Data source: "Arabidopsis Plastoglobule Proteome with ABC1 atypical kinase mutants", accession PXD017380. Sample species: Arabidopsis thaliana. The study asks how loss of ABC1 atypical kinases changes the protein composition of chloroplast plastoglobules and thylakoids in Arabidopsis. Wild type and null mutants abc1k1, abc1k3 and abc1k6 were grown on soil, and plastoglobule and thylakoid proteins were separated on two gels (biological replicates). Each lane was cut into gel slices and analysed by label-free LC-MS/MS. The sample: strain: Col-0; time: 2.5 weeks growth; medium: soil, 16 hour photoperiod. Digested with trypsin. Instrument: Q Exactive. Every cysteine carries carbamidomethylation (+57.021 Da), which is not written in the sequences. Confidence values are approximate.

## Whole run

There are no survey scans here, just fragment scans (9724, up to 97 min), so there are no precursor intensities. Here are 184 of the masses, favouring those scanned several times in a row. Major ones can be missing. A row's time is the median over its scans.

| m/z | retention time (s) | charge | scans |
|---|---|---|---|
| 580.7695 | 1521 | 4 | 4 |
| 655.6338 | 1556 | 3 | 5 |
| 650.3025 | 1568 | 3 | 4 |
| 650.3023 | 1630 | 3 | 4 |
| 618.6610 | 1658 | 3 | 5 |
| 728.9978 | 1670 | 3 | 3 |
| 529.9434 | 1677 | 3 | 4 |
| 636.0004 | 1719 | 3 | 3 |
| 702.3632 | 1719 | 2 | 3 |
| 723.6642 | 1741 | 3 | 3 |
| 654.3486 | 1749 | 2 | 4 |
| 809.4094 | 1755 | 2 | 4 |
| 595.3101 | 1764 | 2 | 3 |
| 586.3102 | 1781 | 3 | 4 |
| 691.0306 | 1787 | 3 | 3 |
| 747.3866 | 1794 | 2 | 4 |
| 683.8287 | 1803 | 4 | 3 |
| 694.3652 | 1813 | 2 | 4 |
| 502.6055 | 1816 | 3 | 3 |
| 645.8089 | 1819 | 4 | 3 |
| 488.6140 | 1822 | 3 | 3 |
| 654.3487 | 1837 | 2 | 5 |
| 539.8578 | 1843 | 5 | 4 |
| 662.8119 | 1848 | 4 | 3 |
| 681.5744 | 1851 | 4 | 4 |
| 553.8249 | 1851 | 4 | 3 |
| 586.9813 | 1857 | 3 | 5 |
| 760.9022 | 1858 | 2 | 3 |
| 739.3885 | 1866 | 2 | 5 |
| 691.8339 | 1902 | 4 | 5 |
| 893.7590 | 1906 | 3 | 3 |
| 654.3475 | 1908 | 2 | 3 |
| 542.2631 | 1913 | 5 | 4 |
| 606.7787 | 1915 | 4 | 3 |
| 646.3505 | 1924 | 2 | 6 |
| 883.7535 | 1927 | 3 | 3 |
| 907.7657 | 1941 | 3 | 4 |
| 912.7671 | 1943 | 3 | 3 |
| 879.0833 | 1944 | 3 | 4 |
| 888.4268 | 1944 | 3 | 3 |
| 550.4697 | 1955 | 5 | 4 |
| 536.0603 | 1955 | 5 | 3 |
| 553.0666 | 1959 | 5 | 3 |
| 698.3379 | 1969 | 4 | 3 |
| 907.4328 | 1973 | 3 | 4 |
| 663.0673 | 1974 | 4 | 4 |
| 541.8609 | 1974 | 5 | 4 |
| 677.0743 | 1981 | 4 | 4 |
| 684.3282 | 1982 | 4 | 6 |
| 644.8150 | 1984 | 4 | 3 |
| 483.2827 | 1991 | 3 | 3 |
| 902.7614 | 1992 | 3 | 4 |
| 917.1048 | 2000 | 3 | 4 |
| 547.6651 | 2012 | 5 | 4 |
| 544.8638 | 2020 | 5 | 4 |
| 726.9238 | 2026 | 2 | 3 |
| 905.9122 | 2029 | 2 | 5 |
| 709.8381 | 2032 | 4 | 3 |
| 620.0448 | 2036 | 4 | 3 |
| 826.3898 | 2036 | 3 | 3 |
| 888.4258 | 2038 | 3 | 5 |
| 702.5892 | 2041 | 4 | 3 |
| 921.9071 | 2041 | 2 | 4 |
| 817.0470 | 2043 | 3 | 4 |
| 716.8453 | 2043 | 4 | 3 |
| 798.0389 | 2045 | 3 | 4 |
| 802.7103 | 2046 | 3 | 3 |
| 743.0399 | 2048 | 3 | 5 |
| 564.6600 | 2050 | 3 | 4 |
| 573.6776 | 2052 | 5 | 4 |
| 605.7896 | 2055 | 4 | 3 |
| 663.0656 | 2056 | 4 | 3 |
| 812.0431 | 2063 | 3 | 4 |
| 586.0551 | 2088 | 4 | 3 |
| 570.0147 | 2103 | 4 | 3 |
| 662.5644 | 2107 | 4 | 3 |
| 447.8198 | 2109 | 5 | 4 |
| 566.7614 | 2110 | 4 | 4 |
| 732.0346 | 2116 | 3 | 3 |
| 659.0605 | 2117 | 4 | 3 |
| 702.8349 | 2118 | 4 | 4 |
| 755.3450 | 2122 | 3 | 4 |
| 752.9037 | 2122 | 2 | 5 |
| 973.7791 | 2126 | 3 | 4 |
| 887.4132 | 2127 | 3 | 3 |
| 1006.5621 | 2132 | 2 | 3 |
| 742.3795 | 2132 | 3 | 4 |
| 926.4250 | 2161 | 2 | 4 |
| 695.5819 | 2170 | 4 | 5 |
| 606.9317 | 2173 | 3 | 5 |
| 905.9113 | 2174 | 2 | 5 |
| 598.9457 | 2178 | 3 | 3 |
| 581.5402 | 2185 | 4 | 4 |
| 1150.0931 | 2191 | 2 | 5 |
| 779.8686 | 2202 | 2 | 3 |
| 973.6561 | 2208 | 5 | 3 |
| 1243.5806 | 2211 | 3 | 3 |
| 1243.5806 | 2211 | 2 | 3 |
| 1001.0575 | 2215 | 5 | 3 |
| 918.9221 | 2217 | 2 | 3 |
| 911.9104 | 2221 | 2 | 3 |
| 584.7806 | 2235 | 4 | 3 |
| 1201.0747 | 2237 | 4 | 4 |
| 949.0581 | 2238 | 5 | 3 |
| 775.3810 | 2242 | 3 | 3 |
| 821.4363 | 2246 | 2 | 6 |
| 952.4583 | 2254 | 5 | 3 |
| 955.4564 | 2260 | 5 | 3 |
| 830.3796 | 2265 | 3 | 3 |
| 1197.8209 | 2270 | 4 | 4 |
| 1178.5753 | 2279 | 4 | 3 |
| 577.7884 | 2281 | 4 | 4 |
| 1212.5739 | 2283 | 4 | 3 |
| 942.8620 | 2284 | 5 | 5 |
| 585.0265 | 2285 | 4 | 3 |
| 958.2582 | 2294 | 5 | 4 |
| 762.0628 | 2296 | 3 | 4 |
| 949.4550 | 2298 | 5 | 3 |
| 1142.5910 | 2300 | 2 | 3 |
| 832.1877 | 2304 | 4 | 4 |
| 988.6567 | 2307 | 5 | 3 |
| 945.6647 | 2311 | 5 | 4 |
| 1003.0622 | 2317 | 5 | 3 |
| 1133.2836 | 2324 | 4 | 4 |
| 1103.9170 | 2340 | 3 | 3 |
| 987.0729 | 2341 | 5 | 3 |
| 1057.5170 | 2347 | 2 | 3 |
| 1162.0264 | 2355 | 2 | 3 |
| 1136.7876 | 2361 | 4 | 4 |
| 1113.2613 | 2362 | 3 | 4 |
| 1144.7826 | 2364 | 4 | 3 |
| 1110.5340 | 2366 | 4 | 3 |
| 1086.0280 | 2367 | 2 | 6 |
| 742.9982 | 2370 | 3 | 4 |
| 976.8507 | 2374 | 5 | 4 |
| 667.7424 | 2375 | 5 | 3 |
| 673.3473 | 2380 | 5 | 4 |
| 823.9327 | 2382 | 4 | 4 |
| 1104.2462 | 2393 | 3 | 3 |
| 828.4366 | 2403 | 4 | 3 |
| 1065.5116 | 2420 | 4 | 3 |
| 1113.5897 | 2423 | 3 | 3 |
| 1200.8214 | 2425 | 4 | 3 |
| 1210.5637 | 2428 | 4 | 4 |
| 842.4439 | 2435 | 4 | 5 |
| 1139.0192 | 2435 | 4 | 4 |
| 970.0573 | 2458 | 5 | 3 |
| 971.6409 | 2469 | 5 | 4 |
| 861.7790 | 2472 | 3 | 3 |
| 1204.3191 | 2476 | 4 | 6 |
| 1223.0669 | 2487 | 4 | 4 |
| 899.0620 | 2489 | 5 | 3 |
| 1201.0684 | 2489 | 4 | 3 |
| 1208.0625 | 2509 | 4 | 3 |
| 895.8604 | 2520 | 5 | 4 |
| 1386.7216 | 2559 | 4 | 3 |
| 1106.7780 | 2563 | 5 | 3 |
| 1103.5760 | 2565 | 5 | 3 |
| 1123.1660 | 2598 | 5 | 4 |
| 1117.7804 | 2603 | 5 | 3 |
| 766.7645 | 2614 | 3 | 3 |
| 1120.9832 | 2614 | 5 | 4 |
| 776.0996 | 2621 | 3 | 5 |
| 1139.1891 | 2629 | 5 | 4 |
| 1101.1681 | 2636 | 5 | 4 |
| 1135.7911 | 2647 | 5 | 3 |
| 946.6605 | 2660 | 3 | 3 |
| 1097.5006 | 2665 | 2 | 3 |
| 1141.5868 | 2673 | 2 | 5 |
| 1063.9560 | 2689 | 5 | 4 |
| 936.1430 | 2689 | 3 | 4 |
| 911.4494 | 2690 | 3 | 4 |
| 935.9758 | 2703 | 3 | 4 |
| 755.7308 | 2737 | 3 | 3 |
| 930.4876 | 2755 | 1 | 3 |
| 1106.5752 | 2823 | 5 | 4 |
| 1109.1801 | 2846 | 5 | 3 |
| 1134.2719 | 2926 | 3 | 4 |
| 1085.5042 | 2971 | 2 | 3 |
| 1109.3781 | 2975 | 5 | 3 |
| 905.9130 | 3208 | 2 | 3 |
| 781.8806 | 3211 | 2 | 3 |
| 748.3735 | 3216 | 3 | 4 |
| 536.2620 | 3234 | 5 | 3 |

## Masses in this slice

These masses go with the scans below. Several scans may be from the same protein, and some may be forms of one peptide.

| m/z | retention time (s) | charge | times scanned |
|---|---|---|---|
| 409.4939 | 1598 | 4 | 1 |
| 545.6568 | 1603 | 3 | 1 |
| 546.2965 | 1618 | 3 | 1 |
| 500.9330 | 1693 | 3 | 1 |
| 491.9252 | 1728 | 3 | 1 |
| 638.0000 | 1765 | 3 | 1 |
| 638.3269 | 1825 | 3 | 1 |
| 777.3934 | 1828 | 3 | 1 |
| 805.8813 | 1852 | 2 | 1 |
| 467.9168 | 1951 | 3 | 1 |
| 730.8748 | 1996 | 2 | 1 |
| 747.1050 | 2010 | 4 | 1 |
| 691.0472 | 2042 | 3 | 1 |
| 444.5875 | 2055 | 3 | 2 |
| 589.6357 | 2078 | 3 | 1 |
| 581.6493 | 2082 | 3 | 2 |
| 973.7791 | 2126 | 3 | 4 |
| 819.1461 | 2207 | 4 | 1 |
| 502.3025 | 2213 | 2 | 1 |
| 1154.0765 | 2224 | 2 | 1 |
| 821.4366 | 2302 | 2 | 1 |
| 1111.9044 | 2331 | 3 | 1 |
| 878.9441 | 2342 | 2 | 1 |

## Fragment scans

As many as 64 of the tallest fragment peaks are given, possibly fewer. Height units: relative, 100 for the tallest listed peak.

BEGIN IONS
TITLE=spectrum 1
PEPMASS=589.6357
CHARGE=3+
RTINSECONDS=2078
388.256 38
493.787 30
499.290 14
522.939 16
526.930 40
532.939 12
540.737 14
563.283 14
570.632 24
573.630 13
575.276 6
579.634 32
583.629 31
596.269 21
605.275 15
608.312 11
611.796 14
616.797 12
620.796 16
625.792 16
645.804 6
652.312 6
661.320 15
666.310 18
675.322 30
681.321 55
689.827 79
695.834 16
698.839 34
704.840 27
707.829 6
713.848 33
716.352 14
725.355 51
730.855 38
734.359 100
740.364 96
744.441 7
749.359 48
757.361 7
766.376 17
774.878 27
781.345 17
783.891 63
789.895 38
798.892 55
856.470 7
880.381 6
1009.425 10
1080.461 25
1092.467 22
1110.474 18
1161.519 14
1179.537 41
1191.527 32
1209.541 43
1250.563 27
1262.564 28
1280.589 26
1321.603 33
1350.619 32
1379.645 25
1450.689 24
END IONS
Fragment ions: y4 = 388.256, y7 = 744.441, y9++ = 493.787, y10++ = 563.283, y11++ = 620.796, y13++ = 713.848, y14++ = 749.359, y15++ = 798.892, y16+++ = 570.632, b8 = 781.345, b11 = 1179.537, b12++ = 625.792, b13 = 1379.645, y5-H2O = 499.290, y11-H2O++ = 611.796, y12-H2O++ = 661.320, y13-H2O++ = 704.840, y14-H2O++ = 740.364, y15-H2O++ = 789.895, b12-H2O++ = 616.797, b13-H2O++ = 681.321, b14-H2O++ = 730.855, b15-H2O++ = 766.376, precursor-H2O+++ = 583.629
Top hit: GLVASVDDLERAEVAAK with an aluminium ion in place of three protons (+23.958 Da); the site is not settled, strong, 90%
From: Plastid-lipid-associated protein 6, chloroplastic (PAP6, Q9LW57)

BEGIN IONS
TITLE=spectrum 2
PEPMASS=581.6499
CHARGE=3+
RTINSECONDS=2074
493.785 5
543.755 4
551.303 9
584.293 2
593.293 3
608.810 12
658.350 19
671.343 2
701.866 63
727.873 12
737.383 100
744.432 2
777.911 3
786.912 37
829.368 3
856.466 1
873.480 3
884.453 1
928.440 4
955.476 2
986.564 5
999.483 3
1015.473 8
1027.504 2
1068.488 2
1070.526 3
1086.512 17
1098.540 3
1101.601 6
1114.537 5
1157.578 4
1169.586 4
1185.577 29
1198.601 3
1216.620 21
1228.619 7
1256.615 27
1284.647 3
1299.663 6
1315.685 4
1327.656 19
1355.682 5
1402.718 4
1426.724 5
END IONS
Against scan 1, this peptide measures about 23.96 Da lighter. Shared peaks include scan 1's y7 and y9++. Shifted by that mass, divided by the ion's charge: scan 1's b13 to 1355.682, y10++ to 551.303, y11++ to 608.810, y13++ to 701.866, y14++ to 737.383.
Fragment ions: y7 = 744.432, y8 = 873.480, y9 = 986.564, y9++ = 493.785, y10 = 1101.601, y10++ = 551.303, y11 = 1216.620, y11++ = 608.810, y12 = 1315.685, y12++ = 658.350, y13 = 1402.718, y13++ = 701.866, y14++ = 737.383, y15++ = 786.912, b10 = 999.483, b13 = 1355.682, b14++ = 727.873, y8-NH3 = 856.466, y11-H2O = 1198.601, y15-H2O++ = 777.911
Top hit: GLVASVDDLERAEVAAK, very strong, 99%
From: Plastid-lipid-associated protein 6, chloroplastic (PAP6, Q9LW57)

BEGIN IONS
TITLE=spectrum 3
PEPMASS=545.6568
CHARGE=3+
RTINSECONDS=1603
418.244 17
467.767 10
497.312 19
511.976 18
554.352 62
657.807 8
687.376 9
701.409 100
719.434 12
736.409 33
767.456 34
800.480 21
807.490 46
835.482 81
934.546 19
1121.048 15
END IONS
Fragment ions: y4 = 497.312, y5 = 554.352, y6 = 701.409, y7 = 800.480, y15++ = 767.456, y15+++ = 511.976, b8 = 736.409, b9 = 835.482, b9++ = 418.244, b10 = 934.546, a9 = 807.490
Top hit: TPLRPGGGVVFGPRPK, strong, 90%
From: Large ribosomal subunit protein uL4c (RPL4, O50061)

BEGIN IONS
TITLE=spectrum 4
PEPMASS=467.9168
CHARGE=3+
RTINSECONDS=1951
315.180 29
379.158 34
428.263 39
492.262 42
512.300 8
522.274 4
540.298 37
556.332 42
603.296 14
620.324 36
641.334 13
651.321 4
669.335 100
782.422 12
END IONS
Fragment ions: y4 = 492.262, y5 = 620.324, b5 = 540.298, b6 = 669.335, b7 = 782.422, y3-CH4SO = 315.180, y4-CH4SO = 428.263, y5-NH3 = 603.296, b5-H2O = 522.274, b6-H2O = 651.321, a5 = 512.300
Top hit: HAIFAEIQLGM(ox)R, strong, 90%
From: Probable carotenoid cleavage dioxygenase 4, chloroplastic (CCD4, O49675)

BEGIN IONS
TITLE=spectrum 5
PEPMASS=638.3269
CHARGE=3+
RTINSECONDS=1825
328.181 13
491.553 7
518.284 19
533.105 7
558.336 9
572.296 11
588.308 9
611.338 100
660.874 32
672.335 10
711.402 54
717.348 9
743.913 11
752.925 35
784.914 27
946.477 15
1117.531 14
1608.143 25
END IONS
Fragment ions: y10++ = 518.284, y12++ = 611.338, y13++ = 660.874, y14++ = 711.402, y15++ = 784.914
Top hit: ESQM(ox)TVSVTGATGFIGRR, strong, 90%
From: Epimerase family protein SDR39U1 homolog, chloroplastic (GC1, Q9SJU9)

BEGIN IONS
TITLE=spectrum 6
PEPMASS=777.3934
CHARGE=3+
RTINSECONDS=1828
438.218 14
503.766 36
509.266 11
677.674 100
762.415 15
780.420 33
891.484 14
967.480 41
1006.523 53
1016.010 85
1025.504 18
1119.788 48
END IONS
Fragment ions: y5 = 509.266, y8 = 780.420, y10 = 1006.523, y10++ = 503.766, y19++ = 967.480, y20++ = 1016.010, y20+++ = 677.674, y8-H2O = 762.415
Top hit: LGEPPVDGKTDTNPEGLTAAYGK, weak, 60%
From: Uncharacterized protein (C24_LOCUS1658, A0A5S9UQ30), if the peptide is right

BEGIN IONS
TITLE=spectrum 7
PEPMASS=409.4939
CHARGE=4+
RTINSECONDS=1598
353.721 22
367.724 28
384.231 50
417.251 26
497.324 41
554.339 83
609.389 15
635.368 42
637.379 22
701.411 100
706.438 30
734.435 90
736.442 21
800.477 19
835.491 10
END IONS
The same neutral mass as scan 3, at another charge and at about the same time. Recurring here: scan 3's b9, y4, y5, y6 and y7.
Fragment ions: y4 = 497.324, y5 = 554.339, y6 = 701.411, y7 = 800.477, y15++++ = 384.231, b9 = 835.491
Top hit: TPLRPGGGVVFGPRPK, strong, 90%
From: Large ribosomal subunit protein uL4c (RPL4, O50061)

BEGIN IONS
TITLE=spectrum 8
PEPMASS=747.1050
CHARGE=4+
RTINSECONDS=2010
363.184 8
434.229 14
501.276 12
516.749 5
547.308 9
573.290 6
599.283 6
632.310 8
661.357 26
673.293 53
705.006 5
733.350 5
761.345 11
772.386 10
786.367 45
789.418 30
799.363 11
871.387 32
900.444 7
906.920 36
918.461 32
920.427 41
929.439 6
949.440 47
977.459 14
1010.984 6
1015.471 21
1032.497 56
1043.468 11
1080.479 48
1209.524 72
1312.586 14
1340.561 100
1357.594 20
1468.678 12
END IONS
Fragment ions: y3 = 363.184, y4 = 434.229, y5 = 547.308, y6 = 661.357, y7 = 789.418, y8 = 918.461, y9 = 1032.497, y9++ = 516.749, y10++ = 573.290, b6 = 673.293, b7 = 786.367, b8 = 949.440, b9 = 1080.479, b10 = 1209.524, b11 = 1340.561, b12 = 1468.678, b13++ = 799.363, b15++ = 871.387, b17++ = 977.459, y7-NH3 = 772.386, y8-H2O = 900.444, y9-NH3 = 1015.471
Top hit: TREGNDLYMEMKESGVINEQNLAESK, weak, 50% or TREGNDLYMEMKESGVINEQNIAESK, weak, 50%
The I/L forms fit the peaks equally well.
From: ATP synthase subunit beta, chloroplastic (atpB, P19366)

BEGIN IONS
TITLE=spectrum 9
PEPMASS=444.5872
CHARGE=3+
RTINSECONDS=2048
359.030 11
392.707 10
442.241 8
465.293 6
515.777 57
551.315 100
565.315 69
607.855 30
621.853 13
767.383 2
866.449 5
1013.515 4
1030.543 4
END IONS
Fragment ions: b7++ = 392.707, b8++ = 442.241, b9 = 1030.543, b9++ = 515.777, b10++ = 565.315, b11++ = 621.853, b7-NH3 = 767.383, b8-NH3 = 866.449, b9-NH3 = 1013.515
Top hit: GDRGELRVFVIA, strong, 90%
From: Plastid-lipid-associated protein 6, chloroplastic (PAP6, Q9LW57)

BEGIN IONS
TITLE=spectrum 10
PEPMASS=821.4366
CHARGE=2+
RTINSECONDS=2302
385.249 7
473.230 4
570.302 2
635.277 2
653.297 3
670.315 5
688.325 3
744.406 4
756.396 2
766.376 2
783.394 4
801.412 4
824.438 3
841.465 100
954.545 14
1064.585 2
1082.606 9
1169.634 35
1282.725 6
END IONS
Fragment ions: y3 = 385.249, y6 = 744.406, y7 = 841.465, y8 = 954.545, y9 = 1082.606, y10 = 1169.634, y11 = 1282.725, b5 = 473.230, b7 = 688.325, b8 = 801.412, y7-NH3 = 824.438, y9-H2O = 1064.585, b7-H2O = 670.315, b8-H2O = 783.394
Top hit: TSGNLSQIPPFDIPR, very strong, 99%
From: Plastid-lipid-associated protein 6, chloroplastic (PAP6, Q9LW57)

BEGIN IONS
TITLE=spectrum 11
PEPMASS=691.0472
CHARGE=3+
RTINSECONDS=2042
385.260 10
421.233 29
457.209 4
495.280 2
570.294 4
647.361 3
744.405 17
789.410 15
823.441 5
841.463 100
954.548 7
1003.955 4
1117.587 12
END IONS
Against scan 10, this peptide measures about 429.26 Da heavier. Recurring here: scan 10's y6, y7 and y8. Shifted by that mass: that scan's b7 to 1117.587 (b11 here).
Fragment ions: y3 = 385.260, y5 = 647.361, y6 = 744.405, y7 = 841.463, y7++ = 421.233, y8 = 954.548, b8 = 789.410, b11 = 1117.587, y7-H2O = 823.441, int. PPFD = 457.209, int. PPFDI = 570.294
Top hit: TTVKTSGNLSQIPPFDIPR, strong, 90%
From: Plastid-lipid-associated protein 6, chloroplastic (PAP6, Q9LW57)

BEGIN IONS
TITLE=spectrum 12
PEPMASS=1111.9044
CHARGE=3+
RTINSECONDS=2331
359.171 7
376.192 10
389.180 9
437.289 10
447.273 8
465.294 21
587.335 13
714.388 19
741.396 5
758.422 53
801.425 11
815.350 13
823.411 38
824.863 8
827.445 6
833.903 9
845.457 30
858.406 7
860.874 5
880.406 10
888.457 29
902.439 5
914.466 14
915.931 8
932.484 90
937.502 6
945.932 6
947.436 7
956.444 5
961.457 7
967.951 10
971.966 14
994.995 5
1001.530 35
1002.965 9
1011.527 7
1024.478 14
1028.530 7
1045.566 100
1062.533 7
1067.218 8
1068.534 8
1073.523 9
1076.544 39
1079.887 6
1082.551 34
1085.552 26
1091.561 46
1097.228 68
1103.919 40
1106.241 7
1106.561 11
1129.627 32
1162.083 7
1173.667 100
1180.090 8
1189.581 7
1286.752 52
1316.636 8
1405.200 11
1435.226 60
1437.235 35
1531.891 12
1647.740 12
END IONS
Fragment ions: y3 = 376.192, y7 = 758.422, y8 = 845.457, y9 = 932.484, y10 = 1045.566, y11 = 1173.667, y11++ = 587.335, y12 = 1286.752, y26++ = 1435.226, b4 = 465.294, b8 = 937.502, b16++ = 902.439, b17++ = 967.951, b18++ = 1024.478, y3-NH3 = 359.171, y7-NH3 = 741.396, y8-H2O = 827.445, y9-H2O = 914.466, y10-NH3 = 1028.530, y21-NH3++ = 1162.083, b4-H2O = 447.273, a4 = 437.289, precursor-NH3+++ = 1106.241
Top hit: IITHPNFNGNTLDNDIMLIKLSSPATLNSR with an aluminium ion in place of three protons (+23.958 Da); the site is not settled, weak, 40%
From: Trypsin (P00761, Sus scrofa), a common contaminant, if the peptide is right

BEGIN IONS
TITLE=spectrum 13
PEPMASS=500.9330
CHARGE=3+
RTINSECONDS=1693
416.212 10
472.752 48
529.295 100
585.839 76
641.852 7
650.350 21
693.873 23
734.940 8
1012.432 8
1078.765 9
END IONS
Fragment ions: y7++ = 416.212, y8++ = 472.752, y9++ = 529.295, y10++ = 585.839, y11++ = 650.350, y12++ = 693.873, y11-NH3++ = 641.852
Top hit: GGSELLIEAGDQRR, strong, 90%
From: ATPase GET3D, chloroplastic (GET3D, Q6DYE4)

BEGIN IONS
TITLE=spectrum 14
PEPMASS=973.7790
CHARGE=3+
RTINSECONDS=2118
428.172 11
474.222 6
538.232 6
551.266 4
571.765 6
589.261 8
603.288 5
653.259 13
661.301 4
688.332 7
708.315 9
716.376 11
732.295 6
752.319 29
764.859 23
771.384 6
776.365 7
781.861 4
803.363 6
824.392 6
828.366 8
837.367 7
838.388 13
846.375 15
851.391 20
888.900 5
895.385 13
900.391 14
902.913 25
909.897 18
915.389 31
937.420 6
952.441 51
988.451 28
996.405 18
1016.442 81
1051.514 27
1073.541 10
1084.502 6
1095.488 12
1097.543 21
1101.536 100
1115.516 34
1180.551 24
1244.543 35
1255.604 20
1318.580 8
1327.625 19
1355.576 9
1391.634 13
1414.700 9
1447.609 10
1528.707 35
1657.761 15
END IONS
Fragment ions: y4 = 538.232, y5 = 653.259, y6 = 752.319, y7 = 915.389, y8 = 1016.442, y9 = 1115.516, y10 = 1244.543, y11 = 1391.634, y16++ = 909.897, b6 = 716.376, b10 = 1101.536, b10++ = 551.266, b12 = 1255.604, b15 = 1528.707, b15++ = 764.859, b16++ = 838.388, b17++ = 902.913, b18++ = 952.441, b20++ = 1084.502, y5-CH4SO = 589.261, y6-CH4SO = 688.332, y7-CH4SO = 851.391, y9-CH4SO = 1051.514, y11-CH4SO = 1327.625, b11-H2O = 1180.551, b16-H2O = 1657.761, a10 = 1073.541, int. PDSFR = 603.288
Top hit: LPDSFRPSSNPGTGDFEVTYVDDTM(ox)R, strong, 90%
From: Plastid-lipid-associated protein 6, chloroplastic (PAP6, Q9LW57)

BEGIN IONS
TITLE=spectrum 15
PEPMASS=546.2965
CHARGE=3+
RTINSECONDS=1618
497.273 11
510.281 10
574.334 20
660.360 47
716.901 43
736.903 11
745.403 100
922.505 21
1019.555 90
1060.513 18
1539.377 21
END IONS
Fragment ions: y8 = 922.505, y9 = 1019.555, y9++ = 510.281, y10++ = 574.334, y12++ = 660.360, y13++ = 716.901, y14++ = 745.403, y14+++ = 497.273, y14-NH3++ = 736.903
Top hit: FGLGDKPANKDYALK, strong, 90%
From: Soluble inorganic pyrophosphatase 6, chloroplastic (PPA6, Q9LXC9)

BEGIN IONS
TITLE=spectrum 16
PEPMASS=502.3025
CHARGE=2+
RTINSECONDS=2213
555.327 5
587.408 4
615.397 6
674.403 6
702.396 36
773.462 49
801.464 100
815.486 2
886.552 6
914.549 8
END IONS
Fragment ions: b5 = 555.327, b6 = 702.396, b7 = 801.464, b8 = 914.549, a6 = 674.403, a7 = 773.462, a8 = 886.552
Top hit: GELRVFVIA, very strong, 99%
From: Plastid-lipid-associated protein 6, chloroplastic (PAP6, Q9LW57)

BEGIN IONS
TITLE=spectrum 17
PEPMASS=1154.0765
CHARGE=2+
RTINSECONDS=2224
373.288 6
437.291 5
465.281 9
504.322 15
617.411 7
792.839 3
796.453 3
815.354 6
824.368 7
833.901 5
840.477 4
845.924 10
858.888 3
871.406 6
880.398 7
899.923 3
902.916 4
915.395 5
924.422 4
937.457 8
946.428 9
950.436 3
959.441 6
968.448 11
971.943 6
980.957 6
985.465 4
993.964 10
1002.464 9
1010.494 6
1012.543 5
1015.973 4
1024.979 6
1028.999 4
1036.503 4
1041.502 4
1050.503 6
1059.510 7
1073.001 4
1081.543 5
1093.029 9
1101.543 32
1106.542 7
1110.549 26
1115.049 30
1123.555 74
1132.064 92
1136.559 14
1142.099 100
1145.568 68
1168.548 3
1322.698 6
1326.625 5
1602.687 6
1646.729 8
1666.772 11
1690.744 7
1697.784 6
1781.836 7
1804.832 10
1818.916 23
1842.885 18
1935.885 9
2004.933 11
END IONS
Fragment ions: y3 = 373.288, y4 = 504.322, y5 = 617.411, y8 = 985.465, y16 = 1842.885, b4 = 465.281, b12 = 1322.698, b15 = 1690.744, y8-NH3 = 968.448, y9-NH3 = 1081.543, b17-NH3++ = 959.441, b18-NH3++ = 1015.973, a4 = 437.291, precursor-NH3++ = 1145.568
Top hit: IITHPNFNGNTLDNDIMLIK with an aluminium ion in place of three protons (+23.958 Da); the site is not settled, weak, 40%
From: Trypsin (P00761, Sus scrofa), a common contaminant, if the peptide is right

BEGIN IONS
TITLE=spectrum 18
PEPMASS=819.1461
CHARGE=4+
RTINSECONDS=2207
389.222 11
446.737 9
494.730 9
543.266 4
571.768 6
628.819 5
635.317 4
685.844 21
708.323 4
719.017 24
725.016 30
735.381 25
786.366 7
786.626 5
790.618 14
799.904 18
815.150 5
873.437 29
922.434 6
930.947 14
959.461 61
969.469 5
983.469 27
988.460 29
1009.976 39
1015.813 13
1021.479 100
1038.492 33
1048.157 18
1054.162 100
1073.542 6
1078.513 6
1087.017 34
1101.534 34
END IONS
Fragment ions: y6++ = 389.222, y7++ = 446.737, y10++ = 635.317, y11++ = 685.844, y12++ = 735.381, y13++ = 799.904, y14++ = 873.437, y15++ = 930.947, y16++ = 959.461, y17++ = 1009.976, y18++ = 1038.492, y19++ = 1087.017, y19+++ = 725.016, y26+++ = 983.469, y28+++ = 1054.162, b10 = 1101.534, y15-NH3++ = 922.434, y19-NH3++ = 1078.513, b9-H2O = 969.469, a10 = 1073.542
Top hit: LPDSFRPSSNPGTGDFEVTYVDDTMRITR, very strong, 99%
From: Plastid-lipid-associated protein 6, chloroplastic (PAP6, Q9LW57)

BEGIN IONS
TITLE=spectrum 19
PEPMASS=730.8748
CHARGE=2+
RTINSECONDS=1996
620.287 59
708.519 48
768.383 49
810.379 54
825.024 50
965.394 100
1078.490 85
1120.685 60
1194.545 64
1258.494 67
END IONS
Fragment ions: y6 = 620.287, y9 = 965.394, y10 = 1078.490
Top hit: GLVLLNCAGGMNNK, weak, 60%
From: Alpha/beta-Hydrolases superfamily protein (CLD1, F4KBJ3), if the peptide is right

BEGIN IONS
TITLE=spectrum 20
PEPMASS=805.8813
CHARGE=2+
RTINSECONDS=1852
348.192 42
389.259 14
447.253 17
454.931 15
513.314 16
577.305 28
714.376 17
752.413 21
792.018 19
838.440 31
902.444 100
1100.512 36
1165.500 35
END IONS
Fragment ions: y5 = 577.305, y8 = 902.444, b3 = 348.192, b4 = 447.253, y8-CH4SO = 838.440
Top hit: SFLVM(ox)DPNNPM(ox)SVK, strong, 90%
From: ATPase GET3D, chloroplastic (GET3D, Q6DYE4)

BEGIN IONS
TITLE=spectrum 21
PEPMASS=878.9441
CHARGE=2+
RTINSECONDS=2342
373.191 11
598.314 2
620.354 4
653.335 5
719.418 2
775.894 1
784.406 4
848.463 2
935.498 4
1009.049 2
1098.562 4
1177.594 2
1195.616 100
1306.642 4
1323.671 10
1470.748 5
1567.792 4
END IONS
Fragment ions: y5 = 620.354, y6 = 719.418, y7 = 848.463, y8 = 935.498, y9 = 1098.562, y10 = 1195.616, y10++ = 598.314, y11 = 1323.671, y12 = 1470.748, y13 = 1567.792, y13++ = 784.406, y10-H2O = 1177.594, y11-NH3 = 1306.642, y11-H2O++ = 653.335, y13-NH3++ = 775.894, int. PFQ = 373.191
Top hit: STPFQPYSEVFGIQR picked at isotope +1, strong, 90%
From: Chlorophyll a-b binding protein CP29.1, chloroplastic (LHCB4.1, Q07473) (or a close relative)

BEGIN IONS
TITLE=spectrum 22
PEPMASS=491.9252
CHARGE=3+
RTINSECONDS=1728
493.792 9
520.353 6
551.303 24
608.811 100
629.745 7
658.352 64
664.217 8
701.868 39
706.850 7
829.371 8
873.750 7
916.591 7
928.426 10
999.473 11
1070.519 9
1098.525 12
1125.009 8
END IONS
Relative to scan 2, the neutral mass is about 269.17 Da lighter. The peaks in common include that scan's y9++, y10++, y11++, y12++ and y13++.
Fragment ions: y9++ = 493.792, y10++ = 551.303, y11++ = 608.811, y12++ = 658.352, y13++ = 701.868
Top hit: ASVDDLERAEVAAK, strong, 90%
From: Plastid-lipid-associated protein 6, chloroplastic (PAP6, Q9LW57)

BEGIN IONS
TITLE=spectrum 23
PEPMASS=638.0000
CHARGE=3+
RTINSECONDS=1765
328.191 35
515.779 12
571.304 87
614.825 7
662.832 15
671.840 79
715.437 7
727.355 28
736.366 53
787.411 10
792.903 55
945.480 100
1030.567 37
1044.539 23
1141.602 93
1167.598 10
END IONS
Fragment ions: y7 = 787.411, y9 = 945.480, y10 = 1044.539, y11 = 1141.602, y11++ = 571.304, y12++ = 614.825, y14++ = 671.840, y15++ = 736.366, y16++ = 792.903, b3 = 328.191, y14-H2O++ = 662.832, y15-H2O++ = 727.355
Top hit: DLVLEGGSPVGTDNGKTPR, strong, 90%
From: Probable carotenoid cleavage dioxygenase 4, chloroplastic (CCD4, O49675)

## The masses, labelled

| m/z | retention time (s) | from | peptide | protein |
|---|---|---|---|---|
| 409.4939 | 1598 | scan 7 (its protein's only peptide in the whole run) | TPLRPGGGVVFGPRPK | RPL4 (rests on one peptide) |
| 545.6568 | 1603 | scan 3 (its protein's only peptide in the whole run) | TPLRPGGGVVFGPRPK | RPL4 (rests on one peptide) |
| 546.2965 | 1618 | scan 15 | FGLGDKPANKDYALK | PPA6 |
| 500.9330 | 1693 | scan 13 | GGSELLIEAGDQRR | GET3D |
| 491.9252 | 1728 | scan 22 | ASVDDLERAEVAAK | PAP6 |
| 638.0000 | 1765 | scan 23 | DLVLEGGSPVGTDNGKTPR | CCD4 |
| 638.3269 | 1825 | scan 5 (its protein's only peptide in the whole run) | ESQM(ox)TVSVTGATGFIGRR | GC1 (rests on one peptide) |
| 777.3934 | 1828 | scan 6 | LGEPPVDGKTDTNPEGLTAAYGK (uncertain) | Uncharacterized protein (A0A5S9UQ30), if the peptide is right |
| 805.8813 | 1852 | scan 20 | SFLVM(ox)DPNNPM(ox)SVK | GET3D |
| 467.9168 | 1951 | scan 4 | HAIFAEIQLGM(ox)R | CCD4 |
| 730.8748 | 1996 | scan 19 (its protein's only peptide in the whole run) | GLVLLNCAGGMNNK (uncertain) | CLD1, if the peptide is right (rests on one peptide) |
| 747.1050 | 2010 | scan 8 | TREGNDLYMEMKESGVINEQNLAESK (I or L uncertain) | atpB |
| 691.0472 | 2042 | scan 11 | TTVKTSGNLSQIPPFDIPR | PAP6 |
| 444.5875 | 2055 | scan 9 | GDRGELRVFVIA | PAP6 |
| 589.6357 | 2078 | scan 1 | GLVASVDDLERAEVAAK with an aluminium ion in place of three protons (+23.958 Da) (unlocalised) | PAP6 |
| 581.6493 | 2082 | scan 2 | GLVASVDDLERAEVAAK | PAP6 |
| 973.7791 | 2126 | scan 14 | LPDSFRPSSNPGTGDFEVTYVDDTM(ox)R | PAP6 |
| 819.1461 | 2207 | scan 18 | LPDSFRPSSNPGTGDFEVTYVDDTMRITR | PAP6 |
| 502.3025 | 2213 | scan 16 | GELRVFVIA | PAP6 |
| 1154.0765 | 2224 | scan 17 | IITHPNFNGNTLDNDIMLIK with an aluminium ion in place of three protons (+23.958 Da) (unlocalised) (only a guess) | Trypsin (P00761) of Sus scrofa, a contaminant, if the peptide is right |
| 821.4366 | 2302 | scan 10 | TSGNLSQIPPFDIPR | PAP6 |
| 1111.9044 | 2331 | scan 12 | IITHPNFNGNTLDNDIMLIKLSSPATLNSR, carrying an aluminium ion in place of three protons (+23.958 Da) at an undetermined site (only a guess) | Trypsin (P00761) of Sus scrofa, a contaminant, if the peptide is right |
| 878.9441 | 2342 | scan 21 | STPFQPYSEVFGIQR picked at isotope +1 | LHCB4.1 (or a close relative) |

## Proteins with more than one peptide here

- Scans 1, 2, 9, 10, 11, 14, 16, 18 and 22: 8 peptides of Plastid-lipid-associated protein 6, chloroplastic (PAP6, Q9LW57). These scans cover residues 101-117 and 225-284 of its 284 residues.
- Scans 4 and 23: 2 peptides of Probable carotenoid cleavage dioxygenase 4, chloroplastic (CCD4, O49675). These scans cover residues 344-355 and 360-378 of its 595 residues.
- Scans 13 and 20: 2 peptides of ATPase GET3D, chloroplastic (GET3D, Q6DYE4). These scans cover residues 289-302 and 415-428 of its 455 residues.